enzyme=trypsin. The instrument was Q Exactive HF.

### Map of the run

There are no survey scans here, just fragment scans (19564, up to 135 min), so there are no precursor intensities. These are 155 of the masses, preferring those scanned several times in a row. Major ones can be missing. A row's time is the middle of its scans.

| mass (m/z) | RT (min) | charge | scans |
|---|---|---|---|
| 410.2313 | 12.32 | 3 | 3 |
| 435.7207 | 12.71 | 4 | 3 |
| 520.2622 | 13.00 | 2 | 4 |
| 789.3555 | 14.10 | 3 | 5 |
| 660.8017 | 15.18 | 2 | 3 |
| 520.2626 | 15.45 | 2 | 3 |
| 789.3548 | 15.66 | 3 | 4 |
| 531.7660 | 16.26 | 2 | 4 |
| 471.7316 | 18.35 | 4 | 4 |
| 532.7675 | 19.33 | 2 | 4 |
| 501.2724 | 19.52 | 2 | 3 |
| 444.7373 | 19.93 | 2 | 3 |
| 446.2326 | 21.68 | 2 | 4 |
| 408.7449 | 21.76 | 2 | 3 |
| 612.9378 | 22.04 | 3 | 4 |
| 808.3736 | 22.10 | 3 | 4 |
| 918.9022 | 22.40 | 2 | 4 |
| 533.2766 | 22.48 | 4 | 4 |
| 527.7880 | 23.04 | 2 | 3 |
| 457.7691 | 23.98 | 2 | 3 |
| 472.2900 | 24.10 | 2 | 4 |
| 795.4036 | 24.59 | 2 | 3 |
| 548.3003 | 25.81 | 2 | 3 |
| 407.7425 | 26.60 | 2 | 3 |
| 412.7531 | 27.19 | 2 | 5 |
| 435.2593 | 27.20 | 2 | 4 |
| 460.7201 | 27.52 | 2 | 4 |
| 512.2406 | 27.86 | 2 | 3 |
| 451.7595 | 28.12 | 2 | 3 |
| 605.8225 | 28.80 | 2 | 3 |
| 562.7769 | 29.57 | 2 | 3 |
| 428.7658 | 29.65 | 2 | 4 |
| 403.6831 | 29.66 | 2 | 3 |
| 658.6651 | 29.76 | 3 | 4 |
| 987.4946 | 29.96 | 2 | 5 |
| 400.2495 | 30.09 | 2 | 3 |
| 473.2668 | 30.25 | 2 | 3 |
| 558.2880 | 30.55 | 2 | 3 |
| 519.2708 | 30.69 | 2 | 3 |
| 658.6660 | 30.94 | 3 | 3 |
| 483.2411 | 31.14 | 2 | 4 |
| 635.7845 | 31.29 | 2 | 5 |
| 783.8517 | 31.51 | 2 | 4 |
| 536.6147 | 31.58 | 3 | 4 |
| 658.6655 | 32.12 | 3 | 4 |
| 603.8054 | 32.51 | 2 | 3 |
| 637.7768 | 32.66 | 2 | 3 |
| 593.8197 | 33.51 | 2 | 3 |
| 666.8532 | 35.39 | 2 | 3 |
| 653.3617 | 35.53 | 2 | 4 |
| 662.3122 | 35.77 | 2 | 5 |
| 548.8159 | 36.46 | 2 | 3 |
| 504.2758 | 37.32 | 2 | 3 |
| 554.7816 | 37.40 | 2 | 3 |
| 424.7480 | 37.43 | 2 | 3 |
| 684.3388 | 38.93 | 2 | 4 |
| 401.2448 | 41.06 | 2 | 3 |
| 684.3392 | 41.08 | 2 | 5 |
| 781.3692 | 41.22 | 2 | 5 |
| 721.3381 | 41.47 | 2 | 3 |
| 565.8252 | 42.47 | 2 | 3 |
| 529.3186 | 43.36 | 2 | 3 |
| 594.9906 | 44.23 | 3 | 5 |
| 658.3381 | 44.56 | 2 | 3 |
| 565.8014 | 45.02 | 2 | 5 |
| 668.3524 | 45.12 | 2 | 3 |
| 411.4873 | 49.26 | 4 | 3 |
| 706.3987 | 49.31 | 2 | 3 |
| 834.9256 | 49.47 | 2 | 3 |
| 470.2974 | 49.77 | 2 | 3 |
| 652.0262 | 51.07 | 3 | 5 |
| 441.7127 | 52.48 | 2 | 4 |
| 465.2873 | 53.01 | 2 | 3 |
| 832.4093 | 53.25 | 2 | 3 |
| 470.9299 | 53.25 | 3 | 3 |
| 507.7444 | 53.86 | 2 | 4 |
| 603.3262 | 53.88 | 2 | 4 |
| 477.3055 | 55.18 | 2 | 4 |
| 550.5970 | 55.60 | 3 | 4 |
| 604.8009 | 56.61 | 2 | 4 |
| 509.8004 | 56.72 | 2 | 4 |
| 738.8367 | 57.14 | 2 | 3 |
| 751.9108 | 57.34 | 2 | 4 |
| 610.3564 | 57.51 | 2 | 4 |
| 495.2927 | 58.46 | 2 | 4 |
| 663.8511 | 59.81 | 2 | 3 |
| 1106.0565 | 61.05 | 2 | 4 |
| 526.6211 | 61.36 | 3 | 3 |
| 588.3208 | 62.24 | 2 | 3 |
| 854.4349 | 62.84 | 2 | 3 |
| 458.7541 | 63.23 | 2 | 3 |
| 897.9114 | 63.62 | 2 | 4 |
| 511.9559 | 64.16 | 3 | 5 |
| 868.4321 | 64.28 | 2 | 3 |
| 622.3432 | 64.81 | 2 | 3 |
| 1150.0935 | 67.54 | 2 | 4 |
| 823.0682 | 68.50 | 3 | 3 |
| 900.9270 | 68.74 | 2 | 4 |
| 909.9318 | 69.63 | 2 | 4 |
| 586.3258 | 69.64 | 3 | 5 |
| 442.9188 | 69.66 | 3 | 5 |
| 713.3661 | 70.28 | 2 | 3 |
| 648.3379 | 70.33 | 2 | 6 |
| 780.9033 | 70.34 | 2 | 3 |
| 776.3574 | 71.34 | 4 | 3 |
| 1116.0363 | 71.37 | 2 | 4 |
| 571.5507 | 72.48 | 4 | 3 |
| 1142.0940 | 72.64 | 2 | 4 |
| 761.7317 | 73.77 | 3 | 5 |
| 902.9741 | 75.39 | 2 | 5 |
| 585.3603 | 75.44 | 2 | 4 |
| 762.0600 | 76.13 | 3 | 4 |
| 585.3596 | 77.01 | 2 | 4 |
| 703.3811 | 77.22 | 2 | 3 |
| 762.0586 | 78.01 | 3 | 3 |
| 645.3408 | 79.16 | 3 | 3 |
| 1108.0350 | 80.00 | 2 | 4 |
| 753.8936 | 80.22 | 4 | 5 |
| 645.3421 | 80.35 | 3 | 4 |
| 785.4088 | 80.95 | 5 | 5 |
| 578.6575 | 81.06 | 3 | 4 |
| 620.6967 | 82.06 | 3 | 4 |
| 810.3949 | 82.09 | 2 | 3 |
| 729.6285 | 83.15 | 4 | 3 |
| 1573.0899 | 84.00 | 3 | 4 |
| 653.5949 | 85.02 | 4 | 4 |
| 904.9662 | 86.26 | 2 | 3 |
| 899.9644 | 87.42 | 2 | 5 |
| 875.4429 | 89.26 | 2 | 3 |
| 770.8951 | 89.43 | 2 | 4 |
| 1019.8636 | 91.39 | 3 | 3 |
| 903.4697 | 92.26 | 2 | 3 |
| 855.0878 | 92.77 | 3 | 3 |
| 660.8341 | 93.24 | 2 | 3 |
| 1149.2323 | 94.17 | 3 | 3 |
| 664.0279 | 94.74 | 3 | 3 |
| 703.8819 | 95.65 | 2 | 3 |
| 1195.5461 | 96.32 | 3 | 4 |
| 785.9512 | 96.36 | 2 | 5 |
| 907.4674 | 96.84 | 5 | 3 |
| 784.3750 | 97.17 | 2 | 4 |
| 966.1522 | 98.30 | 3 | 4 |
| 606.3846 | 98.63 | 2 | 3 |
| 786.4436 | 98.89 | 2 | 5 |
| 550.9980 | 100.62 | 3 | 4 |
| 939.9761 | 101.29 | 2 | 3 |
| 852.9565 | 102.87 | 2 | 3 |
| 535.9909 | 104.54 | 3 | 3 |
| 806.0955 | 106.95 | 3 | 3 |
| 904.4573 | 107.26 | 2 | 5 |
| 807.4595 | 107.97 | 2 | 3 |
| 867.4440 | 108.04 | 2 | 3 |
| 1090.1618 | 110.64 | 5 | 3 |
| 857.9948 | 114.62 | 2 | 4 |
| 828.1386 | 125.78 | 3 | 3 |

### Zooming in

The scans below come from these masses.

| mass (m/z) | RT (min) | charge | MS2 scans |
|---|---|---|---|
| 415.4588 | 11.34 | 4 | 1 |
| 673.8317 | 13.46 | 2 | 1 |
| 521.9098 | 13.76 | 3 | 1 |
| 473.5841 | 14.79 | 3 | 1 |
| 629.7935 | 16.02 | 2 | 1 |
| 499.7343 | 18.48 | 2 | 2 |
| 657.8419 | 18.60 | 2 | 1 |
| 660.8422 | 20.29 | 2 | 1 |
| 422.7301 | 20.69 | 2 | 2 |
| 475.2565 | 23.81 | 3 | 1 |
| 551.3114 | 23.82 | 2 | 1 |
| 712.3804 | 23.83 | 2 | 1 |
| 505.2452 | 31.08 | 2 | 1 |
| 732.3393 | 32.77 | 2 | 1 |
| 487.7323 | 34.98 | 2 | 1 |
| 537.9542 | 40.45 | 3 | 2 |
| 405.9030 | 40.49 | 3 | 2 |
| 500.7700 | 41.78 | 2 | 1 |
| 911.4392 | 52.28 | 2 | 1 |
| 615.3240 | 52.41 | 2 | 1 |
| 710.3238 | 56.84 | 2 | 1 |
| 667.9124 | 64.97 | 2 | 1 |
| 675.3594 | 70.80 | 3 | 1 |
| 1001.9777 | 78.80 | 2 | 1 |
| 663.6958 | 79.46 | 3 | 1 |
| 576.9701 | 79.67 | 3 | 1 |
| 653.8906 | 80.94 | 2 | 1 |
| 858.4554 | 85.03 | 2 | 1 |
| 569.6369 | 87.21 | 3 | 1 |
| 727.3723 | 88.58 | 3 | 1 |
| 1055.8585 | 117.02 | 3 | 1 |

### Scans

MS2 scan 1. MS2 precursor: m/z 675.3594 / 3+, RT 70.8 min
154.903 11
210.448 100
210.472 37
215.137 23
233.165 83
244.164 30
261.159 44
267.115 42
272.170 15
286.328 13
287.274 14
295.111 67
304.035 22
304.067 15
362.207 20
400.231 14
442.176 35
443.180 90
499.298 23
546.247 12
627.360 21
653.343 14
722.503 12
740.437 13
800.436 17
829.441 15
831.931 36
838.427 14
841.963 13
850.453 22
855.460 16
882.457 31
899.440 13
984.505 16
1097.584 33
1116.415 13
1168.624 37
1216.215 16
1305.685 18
Fragment assignments:
  272.170 y2
  400.231 y3
  499.298 y4
  627.360 y5
  740.437 y6
  855.460 y7
  984.505 y8
  1097.584 y9
  1168.624 y10
  1305.685 y11
  653.343 y11^2
  831.931 y14^2
  882.457 y15^2
  261.159 b2
  362.207 b3
  850.453 y15-64^2
  838.427 b7-18
  233.165 a2
What it could be:
  IFTPM(+15.99)LHALEDLQVQPR (confidence 0.99)

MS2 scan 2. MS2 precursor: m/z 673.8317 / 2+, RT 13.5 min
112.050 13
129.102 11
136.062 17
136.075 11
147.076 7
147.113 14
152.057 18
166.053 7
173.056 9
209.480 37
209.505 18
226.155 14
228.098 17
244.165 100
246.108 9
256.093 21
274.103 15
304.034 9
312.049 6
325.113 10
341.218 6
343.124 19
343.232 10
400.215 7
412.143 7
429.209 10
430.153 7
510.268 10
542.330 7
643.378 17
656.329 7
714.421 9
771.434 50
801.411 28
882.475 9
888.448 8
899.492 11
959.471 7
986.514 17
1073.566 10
Fragment assignments:
  147.113 y1
  244.165 y2
  343.232 y3
  542.330 y6
  643.378 y7
  714.421 y8
  771.434 y9
  899.492 y10
  986.514 y11
  1073.566 y12
  173.056 b2
  274.103 b3
  129.102 y1-18
  226.155 y2-18
  882.475 y10-17
  256.093 b3-18
  343.124 b4-18
  430.153 b5-18
  246.108 a3
What it could be:
  DGTSSQGATGAAVPK (confidence 0.99)

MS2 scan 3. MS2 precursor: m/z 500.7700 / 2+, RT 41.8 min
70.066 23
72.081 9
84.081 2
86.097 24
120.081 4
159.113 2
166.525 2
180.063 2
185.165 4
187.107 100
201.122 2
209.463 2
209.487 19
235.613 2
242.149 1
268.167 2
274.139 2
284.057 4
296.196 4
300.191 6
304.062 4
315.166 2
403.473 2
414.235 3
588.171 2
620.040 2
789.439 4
Fragment assignments:
  274.139 y3
  187.107 b2
  414.235 b4
  268.167 b3-18
  159.113 a2
  242.149 int. QL
  315.166 int. SVQ
  70.066 immonium P
  72.081 immonium V
  86.097 immonium L/I
What it could be:
  VSVQLEASPA (confidence 0.45)

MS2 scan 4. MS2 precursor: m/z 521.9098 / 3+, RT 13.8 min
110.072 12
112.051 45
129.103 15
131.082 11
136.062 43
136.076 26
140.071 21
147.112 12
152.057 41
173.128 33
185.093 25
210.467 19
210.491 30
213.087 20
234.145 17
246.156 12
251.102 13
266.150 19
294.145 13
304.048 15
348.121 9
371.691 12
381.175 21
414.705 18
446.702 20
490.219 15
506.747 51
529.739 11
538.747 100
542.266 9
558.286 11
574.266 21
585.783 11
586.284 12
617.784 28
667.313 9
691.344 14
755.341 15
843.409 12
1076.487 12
Fragment assignments:
  147.112 y1
  234.145 y2
  755.341 y6
  446.702 y7^2
  490.219 y8^2
  1076.487 y9
  538.747 y9^2
  574.266 y10^2
  617.784 y11^2
  667.313 y12^2
  129.103 y1-18
  691.344 y6-64
  414.705 y7-64^2
  506.747 y9-64^2
  529.739 y9-18^2
  542.266 y10-64^2
  585.783 y11-64^2
  213.087 b2-18
  110.072 immonium H
  586.284 y11-64^2 isotope
What it could be:
  ETVSAPSHM(+15.99)TC(+57.02)LSK (confidence 0.99)

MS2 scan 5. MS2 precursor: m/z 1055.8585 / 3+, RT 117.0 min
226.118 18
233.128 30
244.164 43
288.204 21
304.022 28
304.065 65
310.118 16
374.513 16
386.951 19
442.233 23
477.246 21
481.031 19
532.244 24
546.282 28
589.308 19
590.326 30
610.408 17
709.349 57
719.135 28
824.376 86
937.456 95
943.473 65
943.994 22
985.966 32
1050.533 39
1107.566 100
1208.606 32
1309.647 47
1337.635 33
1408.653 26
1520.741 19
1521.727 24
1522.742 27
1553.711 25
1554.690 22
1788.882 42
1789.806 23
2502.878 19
Fragment assignments:
  288.204 y2
  546.282 y4
  709.349 y5
  824.376 y6
  937.456 y7
  1050.533 y8
  1107.566 y9
  1208.606 y10
  1309.647 y11
  1553.711 y13
  442.233 b5-18
  244.164 a3
What it could be:
  ISATSIFFESLPYGVDETTGLIDYEELR (confidence 0.90)

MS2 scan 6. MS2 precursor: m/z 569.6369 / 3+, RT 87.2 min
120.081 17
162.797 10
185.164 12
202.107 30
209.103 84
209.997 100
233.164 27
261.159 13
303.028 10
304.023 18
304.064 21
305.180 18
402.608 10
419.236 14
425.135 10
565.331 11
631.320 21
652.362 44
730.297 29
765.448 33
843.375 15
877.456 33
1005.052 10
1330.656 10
Fragment assignments:
  305.180 y3
  565.331 y5
  652.362 y6
  765.448 y7
  730.297 b8
  843.375 b9
  120.081 immonium F
What it could be:
  SPAQSSGDLVLSFLGTK (confidence 0.90)

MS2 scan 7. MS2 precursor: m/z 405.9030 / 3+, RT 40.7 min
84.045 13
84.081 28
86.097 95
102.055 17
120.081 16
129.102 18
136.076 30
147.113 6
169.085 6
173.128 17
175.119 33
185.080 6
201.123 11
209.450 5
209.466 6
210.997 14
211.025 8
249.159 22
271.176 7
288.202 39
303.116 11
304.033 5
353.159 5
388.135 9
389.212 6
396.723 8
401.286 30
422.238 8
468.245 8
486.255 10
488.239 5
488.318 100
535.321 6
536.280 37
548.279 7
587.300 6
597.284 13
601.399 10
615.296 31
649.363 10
Fragment assignments:
  175.119 y1
  288.202 y2
  401.286 y3
  488.318 y4
  601.399 y5
  486.255 b4
  615.296 b5
  271.176 y2-17
  468.245 b4-18
  597.284 b5-18
  587.300 a5
  173.128 int. LS-28
  201.123 int. LS
  388.135 int. EEE
  84.045 immonium E-18
  84.081 immonium K-17
  86.097 immonium L/I
  102.055 immonium E
What it could be:
  KVEEELSLLR (confidence 0.99)

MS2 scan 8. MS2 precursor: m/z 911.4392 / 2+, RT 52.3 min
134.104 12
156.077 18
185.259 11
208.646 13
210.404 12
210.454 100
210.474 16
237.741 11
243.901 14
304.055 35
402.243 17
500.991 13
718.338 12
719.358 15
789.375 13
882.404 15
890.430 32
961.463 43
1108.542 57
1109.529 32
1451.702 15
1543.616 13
Fragment assignments:
  402.243 y4
  718.338 y7
  789.375 y8
  890.430 y9
  961.463 y10
  1108.542 y11
What it could be:
  LGGSGAGDVFATASNDGGIR (confidence 0.90)

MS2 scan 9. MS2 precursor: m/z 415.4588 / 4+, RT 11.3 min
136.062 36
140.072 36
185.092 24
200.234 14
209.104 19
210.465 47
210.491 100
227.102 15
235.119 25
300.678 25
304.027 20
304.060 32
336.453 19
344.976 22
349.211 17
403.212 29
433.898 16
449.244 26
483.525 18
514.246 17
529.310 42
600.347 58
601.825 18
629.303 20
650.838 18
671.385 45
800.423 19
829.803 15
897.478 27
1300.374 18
Fragment assignments:
  529.310 y4
  600.347 y5
  300.678 y5^2
  671.385 y6
  800.423 y7
  897.478 y8
  449.244 y8^2
  601.825 y11^2
  433.898 y12^3
  403.212 int. PPHA
  629.303 int. PPHAPE
What it could be:
  ETEPPHAPEAAERPK (confidence 0.99)

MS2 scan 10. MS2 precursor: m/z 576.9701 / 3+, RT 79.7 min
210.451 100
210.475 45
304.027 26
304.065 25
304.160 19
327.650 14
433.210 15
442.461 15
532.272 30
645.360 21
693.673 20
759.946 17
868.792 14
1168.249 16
Fragment assignments:
  304.160 y2
  433.210 y3
  532.272 y4
  645.360 y5
What it could be:
  QALSALEEELLVEER (confidence 0.90)

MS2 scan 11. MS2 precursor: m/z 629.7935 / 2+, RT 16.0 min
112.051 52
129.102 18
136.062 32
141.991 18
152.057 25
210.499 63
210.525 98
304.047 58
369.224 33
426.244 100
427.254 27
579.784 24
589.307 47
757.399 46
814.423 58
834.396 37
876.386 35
Fragment assignments:
  369.224 y3
  426.244 y4
  589.307 y5
  757.399 y7
  814.423 y8
What it could be:
  ESGGNGPAYGPPR (confidence 0.90)

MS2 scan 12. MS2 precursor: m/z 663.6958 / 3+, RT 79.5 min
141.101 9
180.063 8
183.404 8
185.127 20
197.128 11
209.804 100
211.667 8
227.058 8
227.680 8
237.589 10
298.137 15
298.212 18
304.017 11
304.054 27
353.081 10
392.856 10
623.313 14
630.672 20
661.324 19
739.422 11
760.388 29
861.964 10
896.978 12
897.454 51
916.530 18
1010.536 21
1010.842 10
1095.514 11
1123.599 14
Fragment assignments:
  661.324 y5
  760.388 y6
  897.454 y7
  1010.536 y8
  739.422 y13^2
  896.978 y16^2
  630.672 y17^3
  197.128 b2
  298.137 int. PAE
  298.212 int. LAL
What it could be:
  VPAEDGLALLIHVQQETR (confidence 0.90)

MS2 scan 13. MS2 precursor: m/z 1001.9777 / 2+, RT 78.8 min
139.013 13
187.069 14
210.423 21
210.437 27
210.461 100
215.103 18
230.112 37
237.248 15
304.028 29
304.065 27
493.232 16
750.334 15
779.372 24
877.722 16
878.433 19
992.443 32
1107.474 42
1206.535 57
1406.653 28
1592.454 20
Fragment assignments:
  493.232 y5
  992.443 y10
  1107.474 y11
  1206.535 y12
  1406.653 y14
  215.103 b2
  779.372 y16-17^2
What it could be:
  VDVDPASIVDAGEEISSGDK (confidence 0.90)

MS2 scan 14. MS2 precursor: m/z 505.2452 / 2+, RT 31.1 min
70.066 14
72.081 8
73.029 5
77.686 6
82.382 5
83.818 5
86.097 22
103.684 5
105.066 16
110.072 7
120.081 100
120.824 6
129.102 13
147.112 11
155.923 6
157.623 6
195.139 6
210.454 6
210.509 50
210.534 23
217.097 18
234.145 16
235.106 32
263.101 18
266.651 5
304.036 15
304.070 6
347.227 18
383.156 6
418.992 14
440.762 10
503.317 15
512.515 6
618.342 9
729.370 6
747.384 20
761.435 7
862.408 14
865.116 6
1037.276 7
Fragment assignments:
  147.112 y1
  234.145 y2
  347.227 y3
  503.317 y5
  618.342 y6
  747.384 y7
  862.408 y8
  263.101 b2
  129.102 y1-18
  729.370 y7-18
  235.106 a2
  72.081 immonium V
  86.097 immonium L/I
  120.081 immonium F
What it could be:
  FDEDGVLSK (confidence 0.99)

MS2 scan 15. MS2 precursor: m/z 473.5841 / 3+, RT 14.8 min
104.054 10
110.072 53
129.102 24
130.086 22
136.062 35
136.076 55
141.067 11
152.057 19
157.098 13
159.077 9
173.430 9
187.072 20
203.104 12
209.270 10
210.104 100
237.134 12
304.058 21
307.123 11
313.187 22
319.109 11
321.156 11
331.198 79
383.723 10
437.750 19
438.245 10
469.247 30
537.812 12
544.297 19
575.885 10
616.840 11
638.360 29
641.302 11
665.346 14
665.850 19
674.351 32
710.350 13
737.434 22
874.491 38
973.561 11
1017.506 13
Fragment assignments: nothing assigned
What it could be: none found

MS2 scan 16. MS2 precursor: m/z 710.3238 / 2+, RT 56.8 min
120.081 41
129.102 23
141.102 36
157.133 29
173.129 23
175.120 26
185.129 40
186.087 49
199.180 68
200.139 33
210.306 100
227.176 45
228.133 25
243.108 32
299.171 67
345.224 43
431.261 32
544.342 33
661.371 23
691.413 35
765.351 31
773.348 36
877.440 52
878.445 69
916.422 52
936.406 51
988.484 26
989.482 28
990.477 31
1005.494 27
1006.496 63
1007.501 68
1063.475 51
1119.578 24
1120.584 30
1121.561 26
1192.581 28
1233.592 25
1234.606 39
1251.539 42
Fragment assignments:
  773.348 y6
  936.406 y7
  1251.539 y10
  129.102 y1-18
  141.102 a2
  228.133 a3
  120.081 immonium F
What it could be:
  APSDIYSNYFDK (confidence 0.90)

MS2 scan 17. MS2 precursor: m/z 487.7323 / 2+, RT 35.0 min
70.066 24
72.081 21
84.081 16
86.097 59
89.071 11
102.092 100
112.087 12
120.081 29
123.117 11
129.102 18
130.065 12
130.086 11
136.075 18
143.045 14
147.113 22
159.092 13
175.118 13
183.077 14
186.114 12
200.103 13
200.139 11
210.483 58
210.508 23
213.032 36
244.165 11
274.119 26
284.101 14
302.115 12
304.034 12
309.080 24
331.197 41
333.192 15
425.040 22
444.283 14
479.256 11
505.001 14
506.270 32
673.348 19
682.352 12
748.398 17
Fragment assignments:
  147.113 y1
  331.197 y3
  444.283 y4
  673.348 y6
  302.115 b2
  129.102 y1-18
  130.086 y1-17
  284.101 b2-18
  274.119 a2
  70.066 immonium P
  84.081 immonium K-17
  86.097 immonium L/I
  159.092 immonium W
What it could be:
  DWNDLPSK (confidence 0.98)

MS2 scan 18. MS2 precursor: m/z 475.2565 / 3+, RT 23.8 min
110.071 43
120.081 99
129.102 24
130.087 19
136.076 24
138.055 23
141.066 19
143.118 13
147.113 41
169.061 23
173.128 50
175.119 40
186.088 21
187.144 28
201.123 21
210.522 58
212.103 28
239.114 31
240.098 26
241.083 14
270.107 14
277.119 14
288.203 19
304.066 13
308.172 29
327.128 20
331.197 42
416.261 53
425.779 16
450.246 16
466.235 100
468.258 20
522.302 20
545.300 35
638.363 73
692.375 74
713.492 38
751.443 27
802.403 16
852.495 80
Fragment assignments:
  147.113 y1
  331.197 y3
  468.258 y4
  638.363 y6
  751.443 y7
  852.495 y8
  186.088 b2
  129.102 y1-18
  130.087 y1-17
  450.246 y4-18
  169.061 b2-17
  308.172 int. GIH
  110.071 immonium H
What it could be:
  ANGETVTIGIHPSK (confidence 0.99)

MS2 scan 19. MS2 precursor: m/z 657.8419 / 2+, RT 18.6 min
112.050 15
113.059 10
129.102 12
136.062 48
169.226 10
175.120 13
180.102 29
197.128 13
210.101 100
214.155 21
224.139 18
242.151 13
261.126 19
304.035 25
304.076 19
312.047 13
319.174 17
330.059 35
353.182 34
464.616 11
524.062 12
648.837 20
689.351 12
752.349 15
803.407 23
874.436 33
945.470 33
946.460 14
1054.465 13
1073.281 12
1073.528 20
Fragment assignments:
  175.120 y1
  319.174 y3
  689.351 y6
  803.407 y7
  874.436 y8
  945.470 y9
  1073.528 y10
  242.151 b2
  224.139 b2-18
  353.182 b3-17
  214.155 a2
  648.837 parent-18^2
What it could be:
  QLQAANEQLGSR (confidence 0.99)

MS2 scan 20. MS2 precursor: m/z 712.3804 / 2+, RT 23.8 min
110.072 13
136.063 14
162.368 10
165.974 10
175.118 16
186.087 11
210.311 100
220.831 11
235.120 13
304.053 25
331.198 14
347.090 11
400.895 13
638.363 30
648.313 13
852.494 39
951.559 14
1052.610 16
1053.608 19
The same neutral mass as scan 18, at another charge and at about the same time. Shared peaks include scan 18's b2, y3, y6 and y8.
Fragment assignments:
  331.198 y3
  638.363 y6
  852.494 y8
  951.559 y9
  1052.610 y10
  186.087 b2
  110.072 immonium H
  1053.608 y10 isotope
What it could be:
  ANGETVTIGIHPSK (confidence 0.90)

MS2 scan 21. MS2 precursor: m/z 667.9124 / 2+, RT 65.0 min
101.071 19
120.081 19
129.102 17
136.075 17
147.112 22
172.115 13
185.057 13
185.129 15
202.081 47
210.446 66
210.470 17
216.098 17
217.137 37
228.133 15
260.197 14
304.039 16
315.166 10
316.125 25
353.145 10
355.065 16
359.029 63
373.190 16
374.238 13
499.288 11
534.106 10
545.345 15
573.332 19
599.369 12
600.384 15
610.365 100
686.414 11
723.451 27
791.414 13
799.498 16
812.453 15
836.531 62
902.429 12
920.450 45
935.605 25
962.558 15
Fragment assignments:
  610.365 y5
  723.451 y6
  836.531 y7
  935.605 y8
  185.129 b2
  499.288 b5
  315.166 int. SQV
  101.071 immonium Q
What it could be:
  LASQVLIPQIPR (confidence 0.85)

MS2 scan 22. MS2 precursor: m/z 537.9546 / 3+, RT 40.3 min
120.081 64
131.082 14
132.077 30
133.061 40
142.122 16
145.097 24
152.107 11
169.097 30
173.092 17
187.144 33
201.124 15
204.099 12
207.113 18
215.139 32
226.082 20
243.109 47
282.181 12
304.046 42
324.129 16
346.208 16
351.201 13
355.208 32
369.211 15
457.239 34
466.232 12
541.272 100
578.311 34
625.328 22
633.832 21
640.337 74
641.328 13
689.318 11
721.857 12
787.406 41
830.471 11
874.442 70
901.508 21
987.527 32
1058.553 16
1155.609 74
Fragment assignments:
  355.208 y3
  541.272 y5
  640.337 y6
  787.406 y7
  874.442 y8
  987.527 y9
  1058.553 y10
  1155.609 y11
  578.311 y11^2
  215.139 b2
  457.239 b4
  625.328 b6
  201.124 y2-17
  466.232 y4-18
  633.832 y12-17^2
  187.144 a2
  169.097 int. PA
  243.109 int. NQ
  282.181 int. PAL
  324.129 int. GEH
  369.211 int. PALS
  120.081 immonium F
What it could be:
  LTNQPALSFVGEHAK (confidence 0.99)

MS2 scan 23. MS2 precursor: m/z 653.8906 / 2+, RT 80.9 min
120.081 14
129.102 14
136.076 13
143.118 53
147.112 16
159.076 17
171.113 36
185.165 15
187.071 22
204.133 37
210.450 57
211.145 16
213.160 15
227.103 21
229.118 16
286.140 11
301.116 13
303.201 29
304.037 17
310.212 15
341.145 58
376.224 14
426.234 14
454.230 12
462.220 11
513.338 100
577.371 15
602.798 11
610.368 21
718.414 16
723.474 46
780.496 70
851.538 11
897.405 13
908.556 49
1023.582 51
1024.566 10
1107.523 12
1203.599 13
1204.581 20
Fragment assignments:
  147.112 y1
  204.133 y2
  303.201 y3
  513.338 y5
  723.474 y7
  780.496 y8
  851.538 y9
  908.556 y10
  1023.582 y11
  171.113 b2
  129.102 y1-18
  143.118 a2
  185.165 int. LV-28
  211.145 int. PL
  213.160 int. LV
  229.118 int. LD
  286.140 int. LDG
  301.116 int. DGAG
  310.212 int. PLV
  577.371 int. PLPLVG
What it could be:
  GLLDGAGPLPLVGK (confidence 0.99)

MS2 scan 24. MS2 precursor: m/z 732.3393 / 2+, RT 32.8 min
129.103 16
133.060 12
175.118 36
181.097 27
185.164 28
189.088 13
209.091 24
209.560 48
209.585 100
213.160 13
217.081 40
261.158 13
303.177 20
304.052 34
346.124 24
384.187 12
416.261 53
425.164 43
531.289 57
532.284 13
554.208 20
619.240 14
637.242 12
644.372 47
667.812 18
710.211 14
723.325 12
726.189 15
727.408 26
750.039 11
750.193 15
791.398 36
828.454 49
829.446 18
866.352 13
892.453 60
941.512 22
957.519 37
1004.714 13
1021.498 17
Fragment assignments:
  175.118 y1
  303.177 y2
  416.261 y3
  531.289 y4
  644.372 y5
  892.453 y7
  1021.498 y8
  667.812 y11^2
  727.408 y6-64
  828.454 y7-64
  209.091 b2-18
  425.164 b4-18
  554.208 b5-18
  723.325 parent-18^2
  189.088 int. TD-28
  217.081 int. TD
  346.124 int. TDE
What it could be:
  EPTDETM(+15.99)LDLQR (confidence 0.99)

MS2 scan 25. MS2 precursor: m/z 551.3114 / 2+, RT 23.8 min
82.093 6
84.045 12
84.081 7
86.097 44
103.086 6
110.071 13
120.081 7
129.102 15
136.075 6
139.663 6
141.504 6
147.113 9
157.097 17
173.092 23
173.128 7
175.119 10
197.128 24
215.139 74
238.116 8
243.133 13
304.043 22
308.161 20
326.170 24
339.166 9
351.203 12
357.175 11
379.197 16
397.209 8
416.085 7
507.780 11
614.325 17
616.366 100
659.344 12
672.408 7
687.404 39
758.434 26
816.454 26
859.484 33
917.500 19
Fragment assignments:
  147.113 y1
  616.366 y6
  687.404 y7
  758.434 y8
  859.484 y9
  243.133 b2
  129.102 y1-18
  326.170 b3-18
  397.209 b4-18
  215.139 a2
  173.092 int. TA
  357.175 int. PSAT
  84.045 immonium E-18
  84.081 immonium K-17
  86.097 immonium L/I
What it could be:
  EITAAPSATIK (confidence 0.95)

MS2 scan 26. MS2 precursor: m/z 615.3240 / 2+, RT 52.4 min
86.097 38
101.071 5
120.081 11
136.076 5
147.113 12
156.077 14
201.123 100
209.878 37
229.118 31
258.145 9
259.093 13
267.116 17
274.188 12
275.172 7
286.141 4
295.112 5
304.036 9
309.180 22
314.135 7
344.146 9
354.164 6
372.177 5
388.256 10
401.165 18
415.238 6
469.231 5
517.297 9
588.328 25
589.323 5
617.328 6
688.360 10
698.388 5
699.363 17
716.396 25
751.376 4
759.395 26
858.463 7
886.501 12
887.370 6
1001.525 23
Fragment assignments:
  147.113 y1
  275.172 y2
  388.256 y3
  517.297 y4
  588.328 y5
  716.396 y6
  415.238 y7^2
  886.501 y8
  1001.525 y9
  229.118 b2
  344.146 b3
  401.165 b4
  258.145 y2-17
  698.388 y6-18
  699.363 y6-17
  201.123 a2
  286.141 int. LDG
  86.097 immonium L/I
  101.071 immonium Q
What it could be:
  DLDGIQAELQK (confidence 0.99)

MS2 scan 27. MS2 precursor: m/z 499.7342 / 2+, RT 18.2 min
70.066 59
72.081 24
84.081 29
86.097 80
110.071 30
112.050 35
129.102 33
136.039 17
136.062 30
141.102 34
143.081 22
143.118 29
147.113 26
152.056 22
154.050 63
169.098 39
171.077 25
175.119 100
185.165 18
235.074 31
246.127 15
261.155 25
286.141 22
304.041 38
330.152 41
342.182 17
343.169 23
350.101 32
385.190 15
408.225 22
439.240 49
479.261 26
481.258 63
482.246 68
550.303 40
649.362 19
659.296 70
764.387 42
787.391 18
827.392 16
Fragment assignments:
  147.113 y1
  261.155 y2
  408.225 y3
  479.261 y4
  550.303 y5
  649.362 y6
  764.387 y7
  235.074 b2
  350.101 b3
  129.102 y1-18
  171.077 b2-64
  286.141 int. DVA
  72.081 immonium V
  84.081 immonium K-17
What it could be:
  SM(+15.99)DVAAFNK (confidence 0.99)

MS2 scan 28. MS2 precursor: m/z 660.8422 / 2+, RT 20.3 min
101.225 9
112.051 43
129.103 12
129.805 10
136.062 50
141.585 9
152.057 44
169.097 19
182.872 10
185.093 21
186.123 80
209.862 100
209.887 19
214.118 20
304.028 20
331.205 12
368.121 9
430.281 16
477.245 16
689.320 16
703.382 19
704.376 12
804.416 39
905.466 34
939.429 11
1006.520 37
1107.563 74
Fragment assignments:
  331.205 y3
  430.281 y4
  703.382 y7
  804.416 y8
  905.466 y9
  1006.520 y10
  1107.563 y11
  214.118 b2
  186.123 a2
What it could be:
  NVTTTTTGDVVGR (confidence 0.99)

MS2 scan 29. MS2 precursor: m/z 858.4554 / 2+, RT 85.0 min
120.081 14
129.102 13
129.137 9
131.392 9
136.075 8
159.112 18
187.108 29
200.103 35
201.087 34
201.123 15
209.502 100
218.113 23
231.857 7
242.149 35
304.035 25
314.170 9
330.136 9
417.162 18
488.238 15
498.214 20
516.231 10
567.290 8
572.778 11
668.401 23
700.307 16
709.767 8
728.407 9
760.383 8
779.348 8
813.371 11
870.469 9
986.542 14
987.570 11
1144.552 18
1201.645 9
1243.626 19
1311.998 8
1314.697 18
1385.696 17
Fragment assignments:
  218.113 y2
  187.108 b2
  417.162 b4
  516.231 b5
  1144.552 b11
  572.778 b11^2
  1243.626 b12
  1314.697 b13
  1385.696 b14
  200.103 y2-18
  201.087 y2-17
  314.170 y3-17
  498.214 b5-18
  700.307 b7-18
  813.371 b8-18
  159.112 a2
  488.238 a5
  242.149 int. AVA
What it could be:
  SVDDVMALNKAVAALQA (confidence 0.99)

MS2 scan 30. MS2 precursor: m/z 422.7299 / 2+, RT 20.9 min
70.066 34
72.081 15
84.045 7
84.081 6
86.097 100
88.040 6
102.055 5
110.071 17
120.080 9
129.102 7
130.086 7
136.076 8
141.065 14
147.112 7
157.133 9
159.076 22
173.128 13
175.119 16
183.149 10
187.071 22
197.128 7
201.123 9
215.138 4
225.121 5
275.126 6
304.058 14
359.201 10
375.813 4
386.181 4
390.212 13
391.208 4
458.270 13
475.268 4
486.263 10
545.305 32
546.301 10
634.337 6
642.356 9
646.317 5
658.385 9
Fragment assignments:
  175.119 y1
  359.201 y3
  458.270 y4
  545.305 y5
  658.385 y6
  187.071 b2
  486.263 b5
  88.040 a1
  159.076 a2
  173.128 int. LS-28
  201.123 int. LS
  70.066 immonium P
  72.081 immonium V
  86.097 immonium L/I
What it could be:
  DALSVSPR (confidence 0.98)

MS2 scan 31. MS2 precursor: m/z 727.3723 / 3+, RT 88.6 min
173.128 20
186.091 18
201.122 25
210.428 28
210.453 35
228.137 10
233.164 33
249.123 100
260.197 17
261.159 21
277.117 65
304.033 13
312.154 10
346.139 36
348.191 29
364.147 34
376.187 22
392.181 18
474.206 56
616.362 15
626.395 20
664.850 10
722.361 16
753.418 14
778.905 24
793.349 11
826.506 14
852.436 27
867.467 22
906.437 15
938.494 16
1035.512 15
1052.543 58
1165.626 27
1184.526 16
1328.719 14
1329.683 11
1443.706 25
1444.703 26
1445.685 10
Fragment assignments:
  260.197 y2
  616.362 y5
  753.418 y6
  867.467 y7
  938.494 y8
  1052.543 y9
  1165.626 y10
  664.850 y11^2
  1443.706 y12
  722.361 y12^2
  778.905 y13^2
  852.436 y14^2
  277.117 b2
  364.147 b3
  1035.512 y9-17
  346.139 b3-18
  249.123 a2
  173.128 int. SL-28
  201.122 int. SL
  233.164 int. LF-28
  261.159 int. LF
  348.191 int. SLF
  376.187 int. FID
  392.181 int. IDY
  1444.703 y12 isotope
What it could be:
  FESLFIDYINANHQDILK (confidence 0.99)

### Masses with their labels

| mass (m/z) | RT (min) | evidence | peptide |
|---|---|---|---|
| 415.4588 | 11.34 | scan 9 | ETEPPHAPEAAERPK |
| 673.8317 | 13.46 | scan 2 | DGTSSQGATGAAVPK |
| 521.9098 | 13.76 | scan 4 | ETVSAPSHM(+15.99)TC(+57.02)LSK |
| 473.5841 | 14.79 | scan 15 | unknown |
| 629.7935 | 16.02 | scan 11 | ESGGNGPAYGPPR |
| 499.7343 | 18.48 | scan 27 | SM(+15.99)DVAAFNK |
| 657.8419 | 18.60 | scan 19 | QLQAANEQLGSR |
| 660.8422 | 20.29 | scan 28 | NVTTTTTGDVVGR |
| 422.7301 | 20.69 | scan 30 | DALSVSPR |
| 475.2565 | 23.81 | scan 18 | ANGETVTIGIHPSK |
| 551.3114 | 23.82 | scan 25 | EITAAPSATIK |
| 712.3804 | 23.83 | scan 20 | ANGETVTIGIHPSK |
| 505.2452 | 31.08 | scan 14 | FDEDGVLSK |
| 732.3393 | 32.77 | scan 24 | EPTDETM(+15.99)LDLQR |
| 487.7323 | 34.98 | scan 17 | DWNDLPSK |
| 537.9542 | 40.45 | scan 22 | LTNQPALSFVGEHAK |
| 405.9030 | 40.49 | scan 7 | KVEEELSLLR |
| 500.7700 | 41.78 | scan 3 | VSVQLEASPA (only a guess) |
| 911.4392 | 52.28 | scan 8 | LGGSGAGDVFATASNDGGIR |
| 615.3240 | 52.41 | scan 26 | DLDGIQAELQK |
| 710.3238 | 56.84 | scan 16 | APSDIYSNYFDK |
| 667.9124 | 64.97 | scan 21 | LASQVLIPQIPR |
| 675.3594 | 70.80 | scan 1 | IFTPM(+15.99)LHALEDLQVQPR |
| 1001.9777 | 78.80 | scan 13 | VDVDPASIVDAGEEISSGDK |
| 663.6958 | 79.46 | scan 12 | VPAEDGLALLIHVQQETR |
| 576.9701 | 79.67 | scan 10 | QALSALEEELLVEER |
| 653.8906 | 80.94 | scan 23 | GLLDGAGPLPLVGK |
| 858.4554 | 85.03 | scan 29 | SVDDVMALNKAVAALQA |
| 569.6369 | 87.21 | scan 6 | SPAQSSGDLVLSFLGTK |
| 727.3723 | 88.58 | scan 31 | FESLFIDYINANHQDILK |
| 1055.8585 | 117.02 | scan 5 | ISATSIFFESLPYGVDETTGLIDYEELR |